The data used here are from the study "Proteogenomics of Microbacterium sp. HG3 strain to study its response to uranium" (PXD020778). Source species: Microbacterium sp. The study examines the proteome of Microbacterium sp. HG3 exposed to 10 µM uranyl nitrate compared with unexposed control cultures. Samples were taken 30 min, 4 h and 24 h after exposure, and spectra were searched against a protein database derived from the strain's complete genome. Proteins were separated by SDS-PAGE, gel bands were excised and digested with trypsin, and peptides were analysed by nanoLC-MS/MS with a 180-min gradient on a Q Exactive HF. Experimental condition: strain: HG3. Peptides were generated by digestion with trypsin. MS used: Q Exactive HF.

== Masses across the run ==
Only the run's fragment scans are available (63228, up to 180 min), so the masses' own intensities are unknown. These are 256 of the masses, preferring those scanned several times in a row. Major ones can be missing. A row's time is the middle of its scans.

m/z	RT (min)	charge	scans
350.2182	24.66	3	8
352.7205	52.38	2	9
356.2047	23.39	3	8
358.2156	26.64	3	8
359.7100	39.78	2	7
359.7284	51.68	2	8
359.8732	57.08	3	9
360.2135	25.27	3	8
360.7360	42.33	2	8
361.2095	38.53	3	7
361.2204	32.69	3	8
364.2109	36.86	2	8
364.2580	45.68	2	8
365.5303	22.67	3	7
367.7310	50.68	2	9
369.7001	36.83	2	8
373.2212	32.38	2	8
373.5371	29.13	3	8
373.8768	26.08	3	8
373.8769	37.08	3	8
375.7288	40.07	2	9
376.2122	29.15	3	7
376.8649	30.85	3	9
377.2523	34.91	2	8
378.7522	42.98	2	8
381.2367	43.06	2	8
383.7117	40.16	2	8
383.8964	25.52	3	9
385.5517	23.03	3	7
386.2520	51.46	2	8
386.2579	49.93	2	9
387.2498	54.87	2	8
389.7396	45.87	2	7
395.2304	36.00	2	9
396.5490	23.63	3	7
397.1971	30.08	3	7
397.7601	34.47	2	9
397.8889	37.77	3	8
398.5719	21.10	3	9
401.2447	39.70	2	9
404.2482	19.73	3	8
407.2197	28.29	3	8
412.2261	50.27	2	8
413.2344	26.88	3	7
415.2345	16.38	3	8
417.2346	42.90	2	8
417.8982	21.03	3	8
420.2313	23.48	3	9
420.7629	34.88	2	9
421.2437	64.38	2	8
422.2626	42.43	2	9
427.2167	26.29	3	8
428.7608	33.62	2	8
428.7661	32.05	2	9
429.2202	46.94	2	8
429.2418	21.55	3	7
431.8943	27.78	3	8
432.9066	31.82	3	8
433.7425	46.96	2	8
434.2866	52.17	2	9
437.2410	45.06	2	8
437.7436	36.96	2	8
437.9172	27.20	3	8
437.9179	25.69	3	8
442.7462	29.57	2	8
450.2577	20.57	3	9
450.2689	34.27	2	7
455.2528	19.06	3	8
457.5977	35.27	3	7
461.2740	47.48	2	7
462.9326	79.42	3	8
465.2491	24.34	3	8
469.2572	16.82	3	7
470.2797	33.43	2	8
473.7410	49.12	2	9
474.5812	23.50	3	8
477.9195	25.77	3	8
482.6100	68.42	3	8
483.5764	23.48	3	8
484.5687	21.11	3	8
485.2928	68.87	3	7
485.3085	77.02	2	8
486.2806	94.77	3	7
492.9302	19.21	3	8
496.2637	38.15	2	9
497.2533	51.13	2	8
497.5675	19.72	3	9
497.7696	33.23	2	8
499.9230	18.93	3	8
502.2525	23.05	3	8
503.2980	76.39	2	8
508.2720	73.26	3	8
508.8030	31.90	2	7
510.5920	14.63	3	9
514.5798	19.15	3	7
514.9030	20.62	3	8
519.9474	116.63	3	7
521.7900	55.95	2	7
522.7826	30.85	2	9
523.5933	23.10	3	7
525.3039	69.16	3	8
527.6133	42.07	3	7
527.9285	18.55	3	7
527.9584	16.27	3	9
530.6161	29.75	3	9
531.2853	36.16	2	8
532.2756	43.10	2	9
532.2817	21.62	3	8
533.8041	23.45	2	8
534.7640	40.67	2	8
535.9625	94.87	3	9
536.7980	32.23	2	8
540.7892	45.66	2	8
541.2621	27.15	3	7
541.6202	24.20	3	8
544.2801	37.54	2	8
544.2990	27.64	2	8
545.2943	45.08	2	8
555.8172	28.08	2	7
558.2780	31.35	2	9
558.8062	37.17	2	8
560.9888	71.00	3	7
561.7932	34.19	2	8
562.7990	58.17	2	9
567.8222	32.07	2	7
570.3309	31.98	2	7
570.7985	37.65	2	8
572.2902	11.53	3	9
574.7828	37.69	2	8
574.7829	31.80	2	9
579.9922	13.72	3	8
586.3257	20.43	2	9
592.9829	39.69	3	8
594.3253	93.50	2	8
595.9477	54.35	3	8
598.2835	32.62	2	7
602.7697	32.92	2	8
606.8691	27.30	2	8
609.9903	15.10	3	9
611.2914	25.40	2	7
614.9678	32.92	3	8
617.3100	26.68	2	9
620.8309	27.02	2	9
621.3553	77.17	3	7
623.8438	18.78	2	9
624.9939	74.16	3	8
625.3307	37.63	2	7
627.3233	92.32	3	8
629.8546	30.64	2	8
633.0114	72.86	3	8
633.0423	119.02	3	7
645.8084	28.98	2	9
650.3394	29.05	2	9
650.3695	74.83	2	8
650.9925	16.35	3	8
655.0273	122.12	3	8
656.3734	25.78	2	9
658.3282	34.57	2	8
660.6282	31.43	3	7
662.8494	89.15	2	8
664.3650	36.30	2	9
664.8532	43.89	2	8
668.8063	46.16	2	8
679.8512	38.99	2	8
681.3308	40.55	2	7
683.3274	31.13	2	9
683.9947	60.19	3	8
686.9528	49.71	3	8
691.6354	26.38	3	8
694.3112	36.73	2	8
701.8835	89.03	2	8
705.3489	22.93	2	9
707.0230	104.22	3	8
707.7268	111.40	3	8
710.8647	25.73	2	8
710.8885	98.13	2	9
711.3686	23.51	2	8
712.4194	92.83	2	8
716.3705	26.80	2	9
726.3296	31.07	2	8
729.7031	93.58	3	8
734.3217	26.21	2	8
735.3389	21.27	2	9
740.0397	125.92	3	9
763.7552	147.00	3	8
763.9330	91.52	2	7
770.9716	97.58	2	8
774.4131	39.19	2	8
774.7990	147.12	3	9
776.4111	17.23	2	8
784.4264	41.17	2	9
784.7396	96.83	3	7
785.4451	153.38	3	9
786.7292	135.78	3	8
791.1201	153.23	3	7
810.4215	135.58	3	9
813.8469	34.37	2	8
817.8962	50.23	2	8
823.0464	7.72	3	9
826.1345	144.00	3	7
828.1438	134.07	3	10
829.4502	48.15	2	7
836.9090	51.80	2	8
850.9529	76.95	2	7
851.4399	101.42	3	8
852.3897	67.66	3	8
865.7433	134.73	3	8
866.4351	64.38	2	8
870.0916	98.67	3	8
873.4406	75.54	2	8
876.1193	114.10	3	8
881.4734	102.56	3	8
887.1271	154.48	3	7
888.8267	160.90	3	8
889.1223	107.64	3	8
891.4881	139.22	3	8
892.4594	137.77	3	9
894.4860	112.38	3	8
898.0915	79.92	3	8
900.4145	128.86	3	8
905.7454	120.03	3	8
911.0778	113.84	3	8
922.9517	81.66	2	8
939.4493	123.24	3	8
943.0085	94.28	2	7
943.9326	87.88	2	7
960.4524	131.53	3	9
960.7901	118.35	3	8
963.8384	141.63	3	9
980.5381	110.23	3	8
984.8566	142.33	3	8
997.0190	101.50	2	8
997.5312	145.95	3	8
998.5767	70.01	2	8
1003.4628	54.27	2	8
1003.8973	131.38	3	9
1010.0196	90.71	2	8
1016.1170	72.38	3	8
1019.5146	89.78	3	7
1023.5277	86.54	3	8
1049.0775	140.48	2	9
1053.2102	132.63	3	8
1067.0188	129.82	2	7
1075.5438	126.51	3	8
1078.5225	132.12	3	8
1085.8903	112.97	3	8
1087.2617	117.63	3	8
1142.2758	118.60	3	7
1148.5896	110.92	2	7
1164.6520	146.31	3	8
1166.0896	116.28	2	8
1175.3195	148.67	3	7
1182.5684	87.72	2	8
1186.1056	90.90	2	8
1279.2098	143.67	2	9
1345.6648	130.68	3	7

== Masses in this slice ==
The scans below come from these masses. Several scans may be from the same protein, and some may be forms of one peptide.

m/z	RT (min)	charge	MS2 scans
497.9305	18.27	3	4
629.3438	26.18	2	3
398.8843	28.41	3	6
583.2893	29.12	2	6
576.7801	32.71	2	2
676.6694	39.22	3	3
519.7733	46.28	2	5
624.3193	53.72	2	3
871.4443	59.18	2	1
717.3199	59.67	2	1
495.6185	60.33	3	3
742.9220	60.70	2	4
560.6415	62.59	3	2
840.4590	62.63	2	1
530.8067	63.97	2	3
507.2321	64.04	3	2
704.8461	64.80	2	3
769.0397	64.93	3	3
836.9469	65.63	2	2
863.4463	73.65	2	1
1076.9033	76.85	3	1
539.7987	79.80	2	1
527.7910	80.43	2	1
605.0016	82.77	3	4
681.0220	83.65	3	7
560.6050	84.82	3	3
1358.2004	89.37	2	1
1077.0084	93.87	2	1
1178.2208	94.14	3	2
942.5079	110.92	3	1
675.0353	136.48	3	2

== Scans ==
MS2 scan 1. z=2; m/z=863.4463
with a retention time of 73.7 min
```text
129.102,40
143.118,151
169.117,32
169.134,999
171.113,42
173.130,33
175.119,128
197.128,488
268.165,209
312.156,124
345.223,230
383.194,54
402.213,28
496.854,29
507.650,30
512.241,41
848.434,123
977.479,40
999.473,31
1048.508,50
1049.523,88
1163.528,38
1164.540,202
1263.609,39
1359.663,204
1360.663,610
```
Plausible peptides:
  AVPVPVDAEGMTVDGLR (99%)
Source protein: Aminotransferase class I/II-fold pyridoxal phosphate-dependent enzyme (F6W70_08660, A0AAD3X787, Microbacterium maritypicum)
Annotation:
a2+: 143.118
b2+: 171.113
y1+: 175.119
b3+: 268.165
internal-PVD: 312.156
y3+: 345.223
internal-PVDA: 383.194
y8+: 848.434
y9+: 977.479
y10+: 1048.508
y11+: 1163.528
y13+: 1359.663

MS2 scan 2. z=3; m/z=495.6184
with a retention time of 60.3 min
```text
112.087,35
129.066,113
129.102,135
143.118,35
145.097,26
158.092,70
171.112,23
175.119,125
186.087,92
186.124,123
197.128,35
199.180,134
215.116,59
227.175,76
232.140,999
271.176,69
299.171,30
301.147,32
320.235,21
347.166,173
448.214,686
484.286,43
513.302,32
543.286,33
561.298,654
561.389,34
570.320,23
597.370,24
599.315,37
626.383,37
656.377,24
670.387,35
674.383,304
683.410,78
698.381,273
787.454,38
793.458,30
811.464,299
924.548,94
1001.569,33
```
Plausible peptides:
  GAGLGKDVLLLTDGR (99%)
Source protein: Dihydroxy-acid dehydratase (ilvD, A0AAD3X7C0, Microbacterium maritypicum)
Annotation:
R-NH3 immonium: 112.087
b2+: 129.066
internal-GL-CO: 143.118
a3+: 158.092
internal-GL: 171.112
y1+: 175.119
b3+: 186.087
internal-GK: 186.124
internal-LL-CO: 199.180
y2-NH3+: 215.116
internal-LL: 227.175
y2+: 232.140
a4+: 271.176
b4+: 299.171
internal-GKD: 301.147
y3+: 347.166
y4+: 448.214
b6+: 484.286
y5-H2O+: 543.286
y5+: 561.298
b7+: 599.315
y6-H2O+: 656.377
y13-NH3++: 670.387
y6+: 674.383
b8+: 698.381
b9-H2O+: 793.458
b9+: 811.464
b10+: 924.548
y9+: 1001.569

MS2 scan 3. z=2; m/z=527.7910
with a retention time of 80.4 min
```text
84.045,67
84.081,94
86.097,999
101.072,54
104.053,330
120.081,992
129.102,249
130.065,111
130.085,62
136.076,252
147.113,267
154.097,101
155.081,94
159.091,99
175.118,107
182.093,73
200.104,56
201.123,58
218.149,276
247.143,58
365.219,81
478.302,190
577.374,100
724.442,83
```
Plausible peptides:
  QAMFVLFAK (99%)
Annotation:
Q-NH3 immonium: 84.045
K-NH3 immonium: 84.081
L/I immonium: 86.097
a1+: 101.072
M immonium: 104.053
F immonium: 120.081
y1-H2O+: 129.102
y1-NH3+: 130.085
y1+: 147.113
b2-H2O+: 182.093
b2+: 200.104
y2-NH3+: 201.123
y2+: 218.149
internal-FV: 247.143
y3+: 365.219
y4+: 478.302
y5+: 577.374
y6+: 724.442

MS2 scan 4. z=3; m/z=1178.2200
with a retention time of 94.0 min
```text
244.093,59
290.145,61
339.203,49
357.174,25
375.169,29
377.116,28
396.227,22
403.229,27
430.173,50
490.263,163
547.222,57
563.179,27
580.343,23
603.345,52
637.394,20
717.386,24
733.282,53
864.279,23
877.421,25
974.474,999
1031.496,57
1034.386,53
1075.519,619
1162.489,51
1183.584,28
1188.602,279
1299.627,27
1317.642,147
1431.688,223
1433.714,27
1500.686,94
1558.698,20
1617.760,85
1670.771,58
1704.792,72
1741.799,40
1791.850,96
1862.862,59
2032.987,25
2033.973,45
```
Plausible peptides:
  AVGM(ox)GDADWDKPQIGIASSWNEITPC(cam)NLSLDR (99%)
Source protein: Dihydroxy-acid dehydratase (ilvD, A0AAD3X7C0, Microbacterium maritypicum)
Annotation:
internal-NE: 244.093
y2+: 290.145
internal-PQI: 339.203
internal-NEI: 357.174
b4+: 375.169
internal-PQIG: 396.227
y3+: 403.229
internal-WNE: 430.173
y4+: 490.263
b6+: 547.222
internal-PQIGIA: 580.343
y5+: 603.345
y6+: 717.386
b8+: 733.282
y7+: 877.421
y8+: 974.474
b10+: 1034.386
y9+: 1075.519
b11+: 1162.489
y10+: 1188.602
y11-H2O+: 1299.627
y11+: 1317.642
y12+: 1431.688
b14+: 1500.686
y13+: 1617.760
b16+: 1670.771
y14+: 1704.792
b17+: 1741.799
y15+: 1791.850
y16+: 1862.862
y18+: 2032.987
y18+ 13C: 2033.973

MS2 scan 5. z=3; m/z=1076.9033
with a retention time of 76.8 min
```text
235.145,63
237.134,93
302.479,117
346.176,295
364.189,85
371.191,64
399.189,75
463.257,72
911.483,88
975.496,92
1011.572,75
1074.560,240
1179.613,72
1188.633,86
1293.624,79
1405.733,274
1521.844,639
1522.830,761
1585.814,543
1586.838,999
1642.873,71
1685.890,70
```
Plausible peptides: unknown
Some peaks fit a peptide that may have been co-isolated: LSYVNSDKGITNLHVPSDVIVDASM(ox)PALVR (3+, m/z 1076.23): b3+ 364.189, b4+ 463.257, y9+ 975.496, y10+ 1074.560, b13+ 1405.733

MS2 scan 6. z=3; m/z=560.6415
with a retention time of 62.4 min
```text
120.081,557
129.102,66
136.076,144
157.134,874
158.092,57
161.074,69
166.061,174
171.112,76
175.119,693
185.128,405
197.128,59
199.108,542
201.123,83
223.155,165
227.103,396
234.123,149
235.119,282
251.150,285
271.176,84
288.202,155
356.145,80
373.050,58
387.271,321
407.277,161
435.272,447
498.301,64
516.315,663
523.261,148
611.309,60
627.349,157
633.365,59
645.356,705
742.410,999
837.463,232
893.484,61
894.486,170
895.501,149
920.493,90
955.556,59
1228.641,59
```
Plausible peptides:
  ALIHPTFGTPEEVLR (99%)
Annotation:
F immonium: 120.081
a2+: 157.134
y1-NH3+: 158.092
internal-PT-CO: 171.112
y1+: 175.119
b2+: 185.128
internal-PT: 199.108
internal-IH-CO: 223.155
internal-PE: 227.103
internal-HP: 235.119
internal-IH: 251.150
y2-NH3+: 271.176
y2+: 288.202
internal-PEE: 356.145
y3+: 387.271
a4+: 407.277
b4+: 435.272
y4-H2O+: 498.301
y4+: 516.315
y5-H2O+: 627.349
b6+: 633.365
y5+: 645.356
y6+: 742.410
b8+: 837.463
b9-H2O+: 920.493

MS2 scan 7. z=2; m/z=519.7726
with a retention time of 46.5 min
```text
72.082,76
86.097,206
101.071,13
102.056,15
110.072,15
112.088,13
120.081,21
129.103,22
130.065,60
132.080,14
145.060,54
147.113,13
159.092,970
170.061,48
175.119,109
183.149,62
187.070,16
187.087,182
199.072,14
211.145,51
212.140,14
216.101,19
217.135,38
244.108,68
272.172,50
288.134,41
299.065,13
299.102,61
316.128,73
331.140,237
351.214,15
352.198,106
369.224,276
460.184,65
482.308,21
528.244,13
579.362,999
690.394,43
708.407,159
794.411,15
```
Plausible peptides:
  SGWEPLPPR (99%)
Source protein: Dihydroxy-acid dehydratase (ilvD, A0AAD3X7C0, Microbacterium maritypicum)
Annotation:
L/I immonium: 86.097
E immonium: 102.056
R-NH3 immonium: 112.088
b2+: 145.060
W immonium: 159.092
y1+: 175.119
internal-PL-CO: 183.149
internal-PL: 211.145
internal-GW: 244.108
y2+: 272.172
internal-WE-CO: 288.134
internal-WE: 316.128
b3+: 331.140
y3-H2O+: 351.214
y3-NH3+: 352.198
y3+: 369.224
b4+: 460.184
y4+: 482.308
y5+: 579.362
y6-H2O+: 690.394
y6+: 708.407

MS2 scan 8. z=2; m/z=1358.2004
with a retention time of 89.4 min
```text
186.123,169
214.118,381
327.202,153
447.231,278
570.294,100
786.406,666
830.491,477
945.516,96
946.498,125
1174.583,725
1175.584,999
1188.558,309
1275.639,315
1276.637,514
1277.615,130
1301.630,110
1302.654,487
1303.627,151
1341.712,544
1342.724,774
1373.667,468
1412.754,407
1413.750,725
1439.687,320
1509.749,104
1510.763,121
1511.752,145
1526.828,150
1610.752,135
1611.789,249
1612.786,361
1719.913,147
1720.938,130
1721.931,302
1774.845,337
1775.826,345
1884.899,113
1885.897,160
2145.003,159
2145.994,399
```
Plausible peptides:
  FSGGTTGLC(cam)IGHIAPEAVDAGPIAFVR isolated at M+2 (60%)
  anything else (40%)
Source protein: Dihydroxy-acid dehydratase (ilvD, A0AAD3X7C0, Microbacterium maritypicum), if the peptide is right
Annotation:
y8+: 830.491
y9+: 945.516
b12+: 1188.558
b13+: 1301.630
y13+: 1341.712
y13+ 13C: 1342.724
y14+: 1412.754
y14+ 13C: 1413.750
y17+: 1719.913

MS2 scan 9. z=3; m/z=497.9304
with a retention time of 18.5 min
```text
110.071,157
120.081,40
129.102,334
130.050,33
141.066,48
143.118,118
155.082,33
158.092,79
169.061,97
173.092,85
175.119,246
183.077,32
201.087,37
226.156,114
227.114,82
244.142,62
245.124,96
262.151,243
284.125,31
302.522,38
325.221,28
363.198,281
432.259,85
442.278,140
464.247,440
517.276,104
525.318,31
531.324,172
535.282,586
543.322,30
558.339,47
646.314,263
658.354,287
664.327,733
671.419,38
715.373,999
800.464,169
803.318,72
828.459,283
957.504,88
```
Plausible peptides:
  SRVVTDGIEATTSR (99%)
Source protein: Dihydroxy-acid dehydratase (ilvD, A0AAD3X7C0, Microbacterium maritypicum)
Annotation:
internal-AT-H2O: 155.082
y1-NH3+: 158.092
internal-AT: 173.092
y1+: 175.119
internal-EA-H2O: 183.077
internal-EA: 201.087
b2-NH3+: 227.114
b2+: 244.142
y2-NH3+: 245.124
y2+: 262.151
y3+: 363.198
b4+: 442.278
y4+: 464.247
y5-H2O+: 517.276
b5-H2O+: 525.318
y5+: 535.282
b5+: 543.322
y6-H2O+: 646.314
b6+: 658.354
y6+: 664.327
b7+: 715.373
a8+: 800.464
b8+: 828.459
b9+: 957.504

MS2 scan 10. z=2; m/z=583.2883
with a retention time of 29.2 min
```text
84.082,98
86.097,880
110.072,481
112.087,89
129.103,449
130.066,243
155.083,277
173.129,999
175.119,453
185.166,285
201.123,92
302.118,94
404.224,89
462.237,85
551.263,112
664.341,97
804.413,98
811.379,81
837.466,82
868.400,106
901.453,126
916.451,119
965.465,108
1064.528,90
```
Plausible peptides:
  SIPGM(ox)LM(ox)ASAR (99%)
Source protein: Dihydroxy-acid dehydratase (ilvD, A0AAD3X7C0, Microbacterium maritypicum)
Annotation:
L/I immonium: 86.097
R-NH3 immonium: 112.087
internal-PG: 155.083
a2+: 173.129
y1+: 175.119
b2+: 201.123
internal-PGM(ox): 302.118
y4+: 404.224
y5+: 551.263
y6+: 664.341
y7+: 811.379
y8+: 868.400
y9-CH4SO+: 901.453
y9+: 965.465

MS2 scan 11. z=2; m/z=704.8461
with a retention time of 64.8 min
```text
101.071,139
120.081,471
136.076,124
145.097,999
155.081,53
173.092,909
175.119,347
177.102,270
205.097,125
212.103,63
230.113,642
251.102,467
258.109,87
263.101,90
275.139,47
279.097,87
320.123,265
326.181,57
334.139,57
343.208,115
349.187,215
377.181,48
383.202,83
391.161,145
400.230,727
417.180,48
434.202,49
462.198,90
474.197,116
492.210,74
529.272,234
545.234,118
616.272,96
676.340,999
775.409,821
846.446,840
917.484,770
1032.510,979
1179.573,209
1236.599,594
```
Plausible peptides:
  TAGFDAAVFEGPAR (99%)
Source protein: Dihydroxy-acid dehydratase (ilvD, A0AAD3X7C0, Microbacterium maritypicum)
Annotation:
F immonium: 120.081
a2+: 145.097
b2-H2O+: 155.081
b2+: 173.092
y1+: 175.119
internal-GF-CO: 177.102
internal-GF: 205.097
b3-H2O+: 212.103
b3+: 230.113
internal-DAA: 258.109
internal-FD: 263.101
internal-GFD: 320.123
y3-NH3+: 326.181
internal-FDA: 334.139
y3+: 343.208
a4+: 349.187
b4+: 377.181
y4-NH3+: 383.202
internal-AGFD: 391.161
y4+: 400.230
b5-H2O+: 474.197
b5+: 492.210
y5+: 529.272
b6-H2O+: 545.234
b7-H2O+: 616.272
y6+: 676.340
y7+: 775.409
y8+: 846.446
y9+: 917.484
y10+: 1032.510
y11+: 1179.573
y12+: 1236.599

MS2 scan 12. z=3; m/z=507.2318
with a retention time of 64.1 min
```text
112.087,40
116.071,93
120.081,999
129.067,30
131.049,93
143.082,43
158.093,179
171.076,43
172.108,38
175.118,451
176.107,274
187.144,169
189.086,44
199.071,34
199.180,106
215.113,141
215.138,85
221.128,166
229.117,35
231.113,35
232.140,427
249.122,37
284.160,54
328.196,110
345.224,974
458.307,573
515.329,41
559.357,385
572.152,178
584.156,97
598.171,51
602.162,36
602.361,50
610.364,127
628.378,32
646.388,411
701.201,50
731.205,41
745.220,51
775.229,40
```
Plausible peptides: unassigned

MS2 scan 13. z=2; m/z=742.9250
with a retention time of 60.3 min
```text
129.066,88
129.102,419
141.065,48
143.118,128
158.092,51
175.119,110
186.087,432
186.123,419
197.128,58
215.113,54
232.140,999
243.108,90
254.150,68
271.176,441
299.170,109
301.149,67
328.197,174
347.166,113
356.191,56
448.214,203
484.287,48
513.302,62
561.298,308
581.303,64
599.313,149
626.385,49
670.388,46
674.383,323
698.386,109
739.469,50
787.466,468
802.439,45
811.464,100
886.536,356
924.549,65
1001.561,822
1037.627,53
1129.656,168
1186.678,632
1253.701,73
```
Same neutral mass as scan 2, in a different charge state and at about the same time. Shared peaks include scan 2's b10+, y1+, y2+, y3+, y4+, y5+, y6+ and y9+.
Plausible peptides:
  GAGLGKDVLLLTDGR (99%)
Source protein: Dihydroxy-acid dehydratase (ilvD, A0AAD3X7C0, Microbacterium maritypicum)
Annotation:
b2+: 129.066
a3+: 158.092
y1+: 175.119
b3+: 186.087
internal-GK: 186.123
y2-NH3+: 215.113
y2+: 232.140
a4+: 271.176
b4+: 299.170
internal-GKD: 301.149
a5+: 328.197
y3+: 347.166
b5+: 356.191
y4+: 448.214
b6+: 484.287
y5+: 561.298
b7-H2O+: 581.303
b7+: 599.313
y13-NH3++: 670.388
y6+: 674.383
b8+: 698.386
y7+: 787.466
b9+: 811.464
y8+: 886.536
b10+: 924.549
y9+: 1001.561
b11+: 1037.627
y10+: 1129.656
y11+: 1186.678
b13+: 1253.701

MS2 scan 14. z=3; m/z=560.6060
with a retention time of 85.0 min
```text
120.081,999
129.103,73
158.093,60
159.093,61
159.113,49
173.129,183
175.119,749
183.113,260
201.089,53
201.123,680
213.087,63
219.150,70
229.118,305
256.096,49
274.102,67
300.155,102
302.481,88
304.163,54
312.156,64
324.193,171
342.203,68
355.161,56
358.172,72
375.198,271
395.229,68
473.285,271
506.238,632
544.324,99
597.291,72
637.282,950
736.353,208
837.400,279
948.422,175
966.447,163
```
Plausible peptides:
  EVIADSVETVMMAER (99%)
Source protein: Dihydroxy-acid dehydratase (ilvD, A0AAD3X7C0, Microbacterium maritypicum)
Annotation:
y1-NH3+: 158.093
y1+: 175.119
internal-AE: 201.089
a2+: 201.123
b2+: 229.118
internal-ADS-H2O: 256.096
internal-ADS: 274.102
internal-IAD: 300.155
y2+: 304.163
b3-H2O+: 324.193
b3+: 342.203
y3-NH3+: 358.172
y3+: 375.198
b4-H2O+: 395.229
y4+: 506.238
b6-H2O+: 597.291
y5+: 637.282
y6+: 736.353
y7+: 837.400
y8-H2O+: 948.422
y8+: 966.447

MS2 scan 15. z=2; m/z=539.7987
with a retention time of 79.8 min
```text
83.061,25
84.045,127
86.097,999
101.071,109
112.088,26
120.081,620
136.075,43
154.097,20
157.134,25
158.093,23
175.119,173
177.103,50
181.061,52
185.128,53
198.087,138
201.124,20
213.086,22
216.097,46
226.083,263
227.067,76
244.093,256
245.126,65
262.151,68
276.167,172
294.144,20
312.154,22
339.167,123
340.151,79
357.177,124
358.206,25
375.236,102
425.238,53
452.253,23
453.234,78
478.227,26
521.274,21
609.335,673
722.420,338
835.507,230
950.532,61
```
Plausible peptides:
  QDLLAYLSR (99%)
Source protein: Cystathionine beta-synthase (PWF71_13295, A0AAJ5V9X9, Microbacterium maritypicum)
Annotation:
Q-NH3 immonium: 84.045
L/I immonium: 86.097
a1+: 101.071
R-NH3 immonium: 112.088
Y immonium: 136.075
internal-LA-CO: 157.134
y1-NH3+: 158.093
y1+: 175.119
internal-LA: 185.128
internal-LS: 201.124
a2+: 216.097
b2-H2O+: 226.083
b2-NH3+: 227.067
b2+: 244.093
y2-NH3+: 245.126
y2+: 262.151
b3-H2O+: 339.167
b3-NH3+: 340.151
b3+: 357.177
y3-NH3+: 358.206
y3+: 375.236
b4-H2O+: 452.253
b4-NH3+: 453.234
y4-NH3+: 521.274
y5+: 609.335
y6+: 722.420
y7+: 835.507
y8+: 950.532

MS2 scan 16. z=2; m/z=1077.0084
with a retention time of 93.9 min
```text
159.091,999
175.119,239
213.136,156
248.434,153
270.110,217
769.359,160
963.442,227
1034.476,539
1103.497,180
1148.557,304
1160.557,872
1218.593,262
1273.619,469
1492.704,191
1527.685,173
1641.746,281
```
Plausible peptides:
  FLGPDMC(cam)LAIAATDAETAER isolated at M+1 (60%)
  anything else (40%)
Source protein: Aminotransferase class I/II-fold pyridoxal phosphate-dependent enzyme (F6W70_08660, A0AAD3X787, Microbacterium maritypicum), if the peptide is right
Annotation:
y1+: 175.119
internal-GPD: 270.110
y9+: 963.442
y10+: 1034.476
y12+: 1218.593

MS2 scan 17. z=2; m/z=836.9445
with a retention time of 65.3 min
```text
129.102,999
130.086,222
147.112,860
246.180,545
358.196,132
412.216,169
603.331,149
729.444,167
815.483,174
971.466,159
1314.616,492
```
Plausible peptides:
  KPADDM(ox)AIIVEDLVK (90%)
Source protein: Cold shock domain-containing protein (NMQ05_13510, A0ACD4B3U5, Microbacterium maritypicum)
Annotation:
y1-H2O+: 129.102
y1-NH3+: 130.086
y1+: 147.112
y2+: 246.180
b4+: 412.216
y5+: 603.331
y7+: 815.483
b12+: 1314.616

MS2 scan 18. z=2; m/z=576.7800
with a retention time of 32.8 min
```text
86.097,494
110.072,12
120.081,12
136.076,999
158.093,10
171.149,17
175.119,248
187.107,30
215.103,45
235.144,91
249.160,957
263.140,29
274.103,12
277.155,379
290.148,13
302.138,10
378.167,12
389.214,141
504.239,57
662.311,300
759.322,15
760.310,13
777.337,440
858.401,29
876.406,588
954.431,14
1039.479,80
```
Plausible peptides:
  LYVDSADVDR (99%)
Source protein: Transaldolase (F6W70_01525, A0AAD3X2Z6, Microbacterium maritypicum)
Annotation:
L/I immonium: 86.097
Y immonium: 136.076
y1-NH3+: 158.093
y1+: 175.119
internal-VD-CO: 187.107
internal-VD: 215.103
internal-YV-CO: 235.144
a2+: 249.160
internal-YV: 263.140
internal-DSA: 274.103
b2+: 277.155
y2+: 290.148
internal-YVD: 378.167
y3+: 389.214
y4+: 504.239
y6+: 662.311
y7-H2O+: 759.322
y7-NH3+: 760.310
y7+: 777.337
y8-H2O+: 858.401
y8+: 876.406
y9+: 1039.479

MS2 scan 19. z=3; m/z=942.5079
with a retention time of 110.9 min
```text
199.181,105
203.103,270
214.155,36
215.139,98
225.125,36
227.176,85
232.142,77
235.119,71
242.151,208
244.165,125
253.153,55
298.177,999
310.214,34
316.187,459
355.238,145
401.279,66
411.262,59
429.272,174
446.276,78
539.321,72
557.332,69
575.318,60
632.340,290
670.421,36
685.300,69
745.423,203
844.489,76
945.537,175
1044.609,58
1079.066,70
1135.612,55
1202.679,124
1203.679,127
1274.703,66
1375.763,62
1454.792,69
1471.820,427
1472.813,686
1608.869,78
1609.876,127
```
Plausible peptides:
  TTLLQLADTLM(ox)HPTAGTVTVLGETLGR (99%)
Source protein: ABC transporter ATP-binding protein (NMQ05_08180, A0ACD4BAW6, Microbacterium maritypicum)
Annotation:
internal-LL-CO: 199.181
b2+: 203.103
internal-LQ-CO: 214.155
internal-TL: 215.139
internal-LL: 227.176
y2+: 232.142
internal-HP: 235.119
internal-LQ: 242.151
b3-H2O+: 298.177
b3+: 316.187
internal-LLQ: 355.238
a4+: 401.279
b4-H2O+: 411.262
b4+: 429.272
y4+: 446.276
b5-H2O+: 539.321
b5+: 557.332
y5+: 575.318
y6+: 632.340
b6+: 670.421
y7+: 745.423
y8+: 844.489
y9+: 945.537
y10+: 1044.609
y12+: 1202.679
y12+ 13C: 1203.679
y15-NH3+: 1454.792
y15+: 1471.820
y15+ 13C: 1472.813
y16+: 1608.869
y16+ 13C: 1609.876

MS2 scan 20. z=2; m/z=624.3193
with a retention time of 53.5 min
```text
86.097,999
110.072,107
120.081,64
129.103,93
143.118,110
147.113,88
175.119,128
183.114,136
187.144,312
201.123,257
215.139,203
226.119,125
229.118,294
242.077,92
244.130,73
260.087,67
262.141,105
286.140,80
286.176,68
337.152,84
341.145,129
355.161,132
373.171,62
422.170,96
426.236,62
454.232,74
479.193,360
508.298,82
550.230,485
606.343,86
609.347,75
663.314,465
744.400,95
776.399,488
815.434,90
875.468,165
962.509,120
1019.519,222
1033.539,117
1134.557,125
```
Plausible peptides:
  LDGSVLLAGC(cam)DK (99%)
Source protein: Dihydroxy-acid dehydratase (ilvD, A0AAD3X7C0, Microbacterium maritypicum)
Annotation:
L/I immonium: 86.097
y1-H2O+: 129.103
y1+: 147.113
a2+: 201.123
b2+: 229.118
internal-DGS-H2O: 242.077
y2-H2O+: 244.130
internal-DGS: 260.087
y2+: 262.141
b3+: 286.140
b4-H2O+: 355.161
b4+: 373.171
y3+: 422.170
b5-H2O+: 454.232
y4+: 479.193
y5+: 550.230
y6+: 663.314
y7+: 776.399
y8+: 875.468
y9+: 962.509
y10+: 1019.519
y11+: 1134.557

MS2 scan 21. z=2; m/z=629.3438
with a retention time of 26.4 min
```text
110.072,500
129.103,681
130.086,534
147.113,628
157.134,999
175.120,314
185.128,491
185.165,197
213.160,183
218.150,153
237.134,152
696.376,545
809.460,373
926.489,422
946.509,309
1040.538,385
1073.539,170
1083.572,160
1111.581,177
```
Plausible peptides:
  AIVDRLEENAK (90%)
Annotation:
y1-H2O+: 129.103
y1-NH3+: 130.086
y1+: 147.113
a2+: 157.134
b2+: 185.128
internal-IV-CO: 185.165
internal-IV: 213.160
y2+: 218.150
b8+: 926.489
b9+: 1040.538
b10+: 1111.581

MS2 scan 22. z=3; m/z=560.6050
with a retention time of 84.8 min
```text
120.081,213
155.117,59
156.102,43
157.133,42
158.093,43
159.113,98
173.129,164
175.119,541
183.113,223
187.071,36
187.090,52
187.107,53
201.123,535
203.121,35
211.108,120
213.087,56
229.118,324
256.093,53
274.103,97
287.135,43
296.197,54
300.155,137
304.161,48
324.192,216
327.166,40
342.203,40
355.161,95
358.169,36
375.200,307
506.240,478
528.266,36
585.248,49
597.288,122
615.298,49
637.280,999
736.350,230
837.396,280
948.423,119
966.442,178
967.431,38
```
Same precursor as scan 14 and at about the same time. Recurring here: that scan's y1+, y2+, y3+, y4+, y5+, y6+, y7+ and y8+.
Plausible peptides:
  EVIADSVETVMMAER (99%)
Source protein: Dihydroxy-acid dehydratase (ilvD, A0AAD3X7C0, Microbacterium maritypicum)
Annotation:
y1-NH3+: 158.093
internal-SV-CO: 159.113
y1+: 175.119
internal-AD: 187.071
internal-SV: 187.107
a2+: 201.123
b2-H2O+: 211.108
b2+: 229.118
internal-ADS-H2O: 256.093
internal-ADS: 274.103
y2-NH3+: 287.135
internal-IAD: 300.155
y2+: 304.161
b3-H2O+: 324.192
b3+: 342.203
y3-NH3+: 358.169
y3+: 375.200
y4+: 506.240
b5+: 528.266
b6-H2O+: 597.288
b6+: 615.298
y5+: 637.280
y6+: 736.350
y7+: 837.396
y8-H2O+: 948.423
y8+: 966.442

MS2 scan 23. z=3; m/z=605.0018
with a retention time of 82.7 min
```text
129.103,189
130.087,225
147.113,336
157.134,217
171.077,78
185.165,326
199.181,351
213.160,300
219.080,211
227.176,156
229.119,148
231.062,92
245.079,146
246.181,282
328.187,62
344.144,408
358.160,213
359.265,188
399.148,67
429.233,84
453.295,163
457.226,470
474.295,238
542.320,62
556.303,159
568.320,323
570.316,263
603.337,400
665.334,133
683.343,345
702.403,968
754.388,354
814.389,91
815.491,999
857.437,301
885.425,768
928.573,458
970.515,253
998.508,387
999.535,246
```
Relative to scan 17, this peptide measures about 140.11 Da heavier. Recurring here: that scan's y1+, y2+, y5+ and y7+.
Plausible peptides:
  RKPADDMAIIVEDLVK (99%)
Source protein: Cold shock domain-containing protein (NMQ05_13510, A0ACD4B3U5, Microbacterium maritypicum)
Annotation:
y1-H2O+: 129.103
y1-NH3+: 130.087
y1+: 147.113
internal-IV-CO: 185.165
internal-II-CO: 199.181
internal-IV: 213.160
internal-II: 227.176
internal-VE: 229.119
internal-DD: 231.062
internal-ED: 245.079
y2+: 246.181
internal-DLV: 328.187
internal-VED: 344.144
internal-EDL: 358.160
y3+: 359.265
internal-PADD: 399.148
b4+: 453.295
internal-IVED: 457.226
y4+: 474.295
b10++: 556.303
b5+: 568.320
y5+: 603.337
b6-H2O+: 665.334
b6+: 683.343
y6+: 702.403
b7+: 814.389
y7+: 815.491
b8+: 885.425
y8+: 928.573
a9+: 970.515
b9+: 998.508

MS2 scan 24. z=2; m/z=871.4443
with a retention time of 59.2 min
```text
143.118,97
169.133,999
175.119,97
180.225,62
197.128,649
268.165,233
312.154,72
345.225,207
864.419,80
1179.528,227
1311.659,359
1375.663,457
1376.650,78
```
Against scan 1, the neutral mass is about 16.00 Da heavier. The peaks in common include scan 1's b3+, y1+ and y3+. Shifted by that mass: that scan's y8+ to 864.419, y11+ to 1179.528, y13+ to 1375.663.
Plausible peptides:
  AVPVPVDAEGM(ox)TVDGLR (85%)
  anything else (15%)
Source protein: Aminotransferase class I/II-fold pyridoxal phosphate-dependent enzyme (F6W70_08660, A0AAD3X787, Microbacterium maritypicum)
Annotation:
a2+: 143.118
y1+: 175.119
b3+: 268.165
internal-PVD: 312.154
y3+: 345.225
y8+: 864.419
y11+: 1179.528
y13-CH4SO+: 1311.659
y13+: 1375.663

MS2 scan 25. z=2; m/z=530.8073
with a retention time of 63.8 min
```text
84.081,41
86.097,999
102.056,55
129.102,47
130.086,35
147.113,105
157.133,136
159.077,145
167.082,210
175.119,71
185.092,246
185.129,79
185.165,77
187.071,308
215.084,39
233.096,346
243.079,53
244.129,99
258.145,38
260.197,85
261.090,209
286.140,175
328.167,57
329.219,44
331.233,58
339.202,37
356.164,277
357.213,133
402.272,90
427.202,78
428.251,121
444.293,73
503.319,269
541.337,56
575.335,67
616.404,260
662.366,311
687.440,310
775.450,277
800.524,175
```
Plausible peptides:
  EMLAITAAIK (99%)
Source protein: Dihydroxy-acid dehydratase (ilvD, A0AAD3X7C0, Microbacterium maritypicum)
Annotation:
K-NH3 immonium: 84.081
L/I immonium: 86.097
a1+: 102.056
y1-H2O+: 129.102
y1-NH3+: 130.086
y1+: 147.113
internal-LA-CO: 157.133
internal-LA: 185.129
a2+: 233.096
b2-H2O+: 243.079
internal-TAA: 244.129
y2+: 260.197
b2+: 261.090
y3+: 331.233
b3-H2O+: 356.164
internal-AITA: 357.213
y4+: 402.272
b4-H2O+: 427.202
y5+: 503.319
y6+: 616.404
y7+: 687.440
y8+: 800.524
Looks chimeric with: DAVISMGIVR (2+, m/z 530.79): y1+ 175.119, b2+ 187.071, b3+ 286.140, y4+ 444.293, y5+ 575.335, y6+ 662.366, y7+ 775.450

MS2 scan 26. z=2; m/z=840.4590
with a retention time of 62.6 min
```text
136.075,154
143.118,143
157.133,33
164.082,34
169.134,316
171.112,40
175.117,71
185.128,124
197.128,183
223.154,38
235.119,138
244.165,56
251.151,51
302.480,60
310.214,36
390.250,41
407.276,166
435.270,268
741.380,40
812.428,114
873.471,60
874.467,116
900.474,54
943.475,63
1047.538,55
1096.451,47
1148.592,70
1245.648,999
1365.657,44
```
The same neutral mass as scan 6, in a different charge state and at about the same time. Shared peaks include that scan's b2+, b4+ and y1+.
Plausible peptides:
  ALIHPTFGTPEEVLR (90%)
Annotation:
a2+: 157.133
y1+: 175.117
b2+: 185.128
internal-IH-CO: 223.154
internal-HP: 235.119
internal-IH: 251.151
a4+: 407.276
b4+: 435.270
y8+: 900.474
y9+: 1047.538
y10+: 1148.592
y11+: 1245.648
y12-NH3+: 1365.657

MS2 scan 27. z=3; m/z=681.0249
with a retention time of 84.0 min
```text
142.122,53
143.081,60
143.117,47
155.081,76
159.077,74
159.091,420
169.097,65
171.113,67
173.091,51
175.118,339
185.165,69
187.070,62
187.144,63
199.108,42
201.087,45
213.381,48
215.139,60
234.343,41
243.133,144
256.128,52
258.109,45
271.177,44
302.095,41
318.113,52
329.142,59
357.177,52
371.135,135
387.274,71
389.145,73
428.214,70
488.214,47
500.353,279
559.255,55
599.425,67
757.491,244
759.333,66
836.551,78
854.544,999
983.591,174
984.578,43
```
Plausible peptides:
  AAMDAVAEGEIEPGTVIVIR (98%)
Source protein: Dihydroxy-acid dehydratase (ilvD, A0AAD3X7C0, Microbacterium maritypicum)
Annotation:
b2+: 143.081
internal-AV-CO: 143.117
internal-PG: 155.081
internal-GT: 159.077
internal-AV: 171.113
internal-AE-CO: 173.091
y1+: 175.118
internal-DA: 187.070
internal-AE: 201.087
internal-EI-CO: 215.139
internal-EI: 243.133
internal-PGT: 256.128
internal-AEG: 258.109
y2-NH3+: 271.177
internal-AMD: 318.113
internal-DAVA: 357.177
b4-H2O+: 371.135
y3+: 387.274
b4+: 389.145
y4+: 500.353
b6+: 559.255
y5+: 599.425
y7+: 757.491
b8+: 759.333
y8-H2O+: 836.551
y8+: 854.544
y9+: 983.591

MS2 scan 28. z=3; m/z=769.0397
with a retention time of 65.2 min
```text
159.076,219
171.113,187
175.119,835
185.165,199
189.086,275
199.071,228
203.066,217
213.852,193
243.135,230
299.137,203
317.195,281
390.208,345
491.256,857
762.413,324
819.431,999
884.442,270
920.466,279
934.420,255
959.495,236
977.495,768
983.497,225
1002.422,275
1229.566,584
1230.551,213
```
Plausible peptides:
  DTDGEVTHFVAGVGTGGTITGTGR (90%)
Source protein: Cystathionine beta-synthase (PWF71_13295, A0AAJ5V9X9, Microbacterium maritypicum)
Annotation:
internal-GT: 159.076
internal-VA: 171.113
y1+: 175.119
a2+: 189.086
b2-H2O+: 199.071
y4+: 390.208
y5+: 491.256
y8+: 762.413
y9+: 819.431
y10+: 920.466
y11-H2O+: 959.495
y11+: 977.495
b9+: 1002.422
b12+: 1229.566

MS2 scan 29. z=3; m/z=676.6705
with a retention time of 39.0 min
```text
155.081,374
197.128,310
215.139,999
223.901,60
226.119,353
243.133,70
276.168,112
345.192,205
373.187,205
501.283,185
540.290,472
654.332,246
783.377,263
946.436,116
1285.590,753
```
Plausible peptides:
  EIPGAFKPNQYENPNGPR (90%)
Source protein: Cystathionine beta-synthase (PWF71_13295, A0AAJ5V9X9, Microbacterium maritypicum)
Annotation:
internal-PG: 155.081
a2+: 215.139
internal-PGA: 226.119
b2+: 243.133
internal-FK: 276.168
internal-PGAF: 373.187
internal-PGAFK: 501.283
y5+: 540.290
y6+: 654.332
y7+: 783.377
y8+: 946.436
y11+: 1285.590

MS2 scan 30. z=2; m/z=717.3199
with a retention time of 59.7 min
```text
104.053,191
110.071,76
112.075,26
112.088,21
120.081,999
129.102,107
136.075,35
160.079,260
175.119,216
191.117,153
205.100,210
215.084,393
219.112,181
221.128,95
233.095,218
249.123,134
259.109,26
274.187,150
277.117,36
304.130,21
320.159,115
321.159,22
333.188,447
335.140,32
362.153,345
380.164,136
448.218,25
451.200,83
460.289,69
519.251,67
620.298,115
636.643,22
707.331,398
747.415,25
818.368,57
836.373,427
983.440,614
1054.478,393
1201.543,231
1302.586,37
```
Plausible peptides:
  MTFAFESTADGTR (99%)
Annotation:
M immonium: 104.053
R-NH3 immonium: 112.088
F immonium: 120.081
y1+: 175.119
internal-FA-CO: 191.117
a2+: 205.100
b2-H2O+: 215.084
internal-FA: 219.112
internal-TF-CO: 221.128
b2+: 233.095
internal-TF: 249.123
internal-FE-H2O: 259.109
internal-FE: 277.117
internal-TFA: 320.159
y3+: 333.188
b3-H2O+: 362.153
b3+: 380.164
y4+: 448.218
b4+: 451.200
y5+: 519.251
y6+: 620.298
y7+: 707.331
y8-H2O+: 818.368
y8+: 836.373
y9+: 983.440
y10+: 1054.478
y11+: 1201.543
y12+: 1302.586

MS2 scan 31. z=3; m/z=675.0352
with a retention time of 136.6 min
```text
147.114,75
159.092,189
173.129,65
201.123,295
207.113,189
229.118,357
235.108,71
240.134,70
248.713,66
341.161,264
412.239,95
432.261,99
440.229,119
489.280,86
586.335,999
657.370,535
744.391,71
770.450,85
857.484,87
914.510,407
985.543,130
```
Plausible peptides:
  LDLSSVFLYAGSIAPGWVK (99%)
Source protein: Dihydroxy-acid dehydratase (ilvD, A0AAD3X7C0, Microbacterium maritypicum)
Annotation:
y1+: 147.114
W immonium: 159.092
a2+: 201.123
internal-YA-CO: 207.113
b2+: 229.118
internal-YA: 235.108
internal-PGW: 341.161
y3+: 432.261
internal-PGWV: 440.229
y4+: 489.280
y5+: 586.335
y6+: 657.370
b7-H2O+: 744.391
y7+: 770.450
y8+: 857.484
y9+: 914.510
y10+: 985.543

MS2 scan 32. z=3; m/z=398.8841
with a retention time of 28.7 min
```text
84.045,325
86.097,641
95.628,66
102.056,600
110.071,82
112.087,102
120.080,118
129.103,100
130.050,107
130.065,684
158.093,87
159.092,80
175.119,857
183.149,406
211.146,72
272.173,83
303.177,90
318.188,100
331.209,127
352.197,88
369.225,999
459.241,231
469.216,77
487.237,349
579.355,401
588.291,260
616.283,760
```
Against scan 7, the neutral mass is about 156.10 Da heavier. The peaks in common include that scan's y1+, y2+, y3+ and y5+. Moved by the same mass: scan 7's b3+ to 487.237 (b4+ here), b4+ to 616.283 (b5+ here).
Plausible peptides:
  RSGWEPLPPR (99%)
Source protein: Dihydroxy-acid dehydratase (ilvD, A0AAD3X7C0, Microbacterium maritypicum)
Annotation:
E-H2O immonium: 84.045
L/I immonium: 86.097
E immonium: 102.056
R-NH3 immonium: 112.087
y1-NH3+: 158.093
W immonium: 159.092
y1+: 175.119
internal-PL-CO: 183.149
internal-PL: 211.146
y2+: 272.173
y3-NH3+: 352.197
y3+: 369.225
b4+: 487.237
y5+: 579.355
a5+: 588.291
b5+: 616.283

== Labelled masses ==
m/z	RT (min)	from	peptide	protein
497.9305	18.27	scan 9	SRVVTDGIEATTSR	ilvD
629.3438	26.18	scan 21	AIVDRLEENAK	-
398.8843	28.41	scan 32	RSGWEPLPPR	ilvD
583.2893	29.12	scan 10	SIPGM(ox)LM(ox)ASAR	ilvD
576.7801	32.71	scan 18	LYVDSADVDR	Transaldolase (A0AAD3X2Z6)
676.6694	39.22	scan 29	EIPGAFKPNQYENPNGPR	Cystathionine beta-synthase (A0AAJ5V9X9)
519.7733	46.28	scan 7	SGWEPLPPR	ilvD
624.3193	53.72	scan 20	LDGSVLLAGC(cam)DK	ilvD
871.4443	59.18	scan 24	AVPVPVDAEGM(ox)TVDGLR	Aminotransferase class I/II-fold pyridoxal phosphate-dependent enzyme (A0AAD3X787)
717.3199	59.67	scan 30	MTFAFESTADGTR	-
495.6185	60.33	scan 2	GAGLGKDVLLLTDGR	ilvD
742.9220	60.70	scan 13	GAGLGKDVLLLTDGR	ilvD
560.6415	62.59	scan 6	ALIHPTFGTPEEVLR	-
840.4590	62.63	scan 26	ALIHPTFGTPEEVLR	-
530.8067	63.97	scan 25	EMLAITAAIK	ilvD
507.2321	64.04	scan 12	unknown	-
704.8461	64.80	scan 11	TAGFDAAVFEGPAR	ilvD
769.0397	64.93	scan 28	DTDGEVTHFVAGVGTGGTITGTGR	Cystathionine beta-synthase (A0AAJ5V9X9)
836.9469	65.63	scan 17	KPADDM(ox)AIIVEDLVK	Cold shock domain-containing protein (A0ACD4B3U5)
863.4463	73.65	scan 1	AVPVPVDAEGMTVDGLR	Aminotransferase class I/II-fold pyridoxal phosphate-dependent enzyme (A0AAD3X787)
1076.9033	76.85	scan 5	unknown	-
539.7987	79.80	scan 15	QDLLAYLSR	Cystathionine beta-synthase (A0AAJ5V9X9)
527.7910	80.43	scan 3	QAMFVLFAK	-
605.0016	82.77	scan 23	RKPADDMAIIVEDLVK	Cold shock domain-containing protein (A0ACD4B3U5)
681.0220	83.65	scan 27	AAMDAVAEGEIEPGTVIVIR	ilvD
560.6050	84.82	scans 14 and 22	EVIADSVETVMMAER	ilvD
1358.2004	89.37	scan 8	FSGGTTGLC(cam)IGHIAPEAVDAGPIAFVR isolated at M+2 (uncertain)	ilvD, if the peptide is right
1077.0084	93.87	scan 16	FLGPDMC(cam)LAIAATDAETAER isolated at M+1 (uncertain)	Aminotransferase class I/II-fold pyridoxal phosphate-dependent enzyme (A0AAD3X787), if the peptide is right
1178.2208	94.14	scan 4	AVGM(ox)GDADWDKPQIGIASSWNEITPC(cam)NLSLDR	ilvD
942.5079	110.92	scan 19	TTLLQLADTLM(ox)HPTAGTVTVLGETLGR	ABC transporter ATP-binding protein (A0ACD4BAW6)
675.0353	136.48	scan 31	LDLSSVFLYAGSIAPGWVK	ilvD

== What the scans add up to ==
- Scans 2, 4, 7, 9, 10, 11, 13, 14, 20, 22, 25, 27, 31 and 32: 12 peptides of Dihydroxy-acid dehydratase (ilvD, A0AAD3X7C0, Microbacterium maritypicum). These scans cover residues 18-31, 36-67, 110-166, 411-424, 431-450, 462-486 and 540-549 of its 572 residues. Scan 8 may belong here too.
- Scans 15, 28 and 29: 3 peptides of Cystathionine beta-synthase (PWF71_13295, A0AAJ5V9X9, Microbacterium maritypicum). These scans cover residues 138-155, 168-191 and 450-458 of its 458 residues.
- Scans 17 and 23: 2 peptides of Cold shock domain-containing protein (NMQ05_13510, A0ACD4B3U5, Microbacterium maritypicum). These scans cover residues 75-90 of its 126 residues.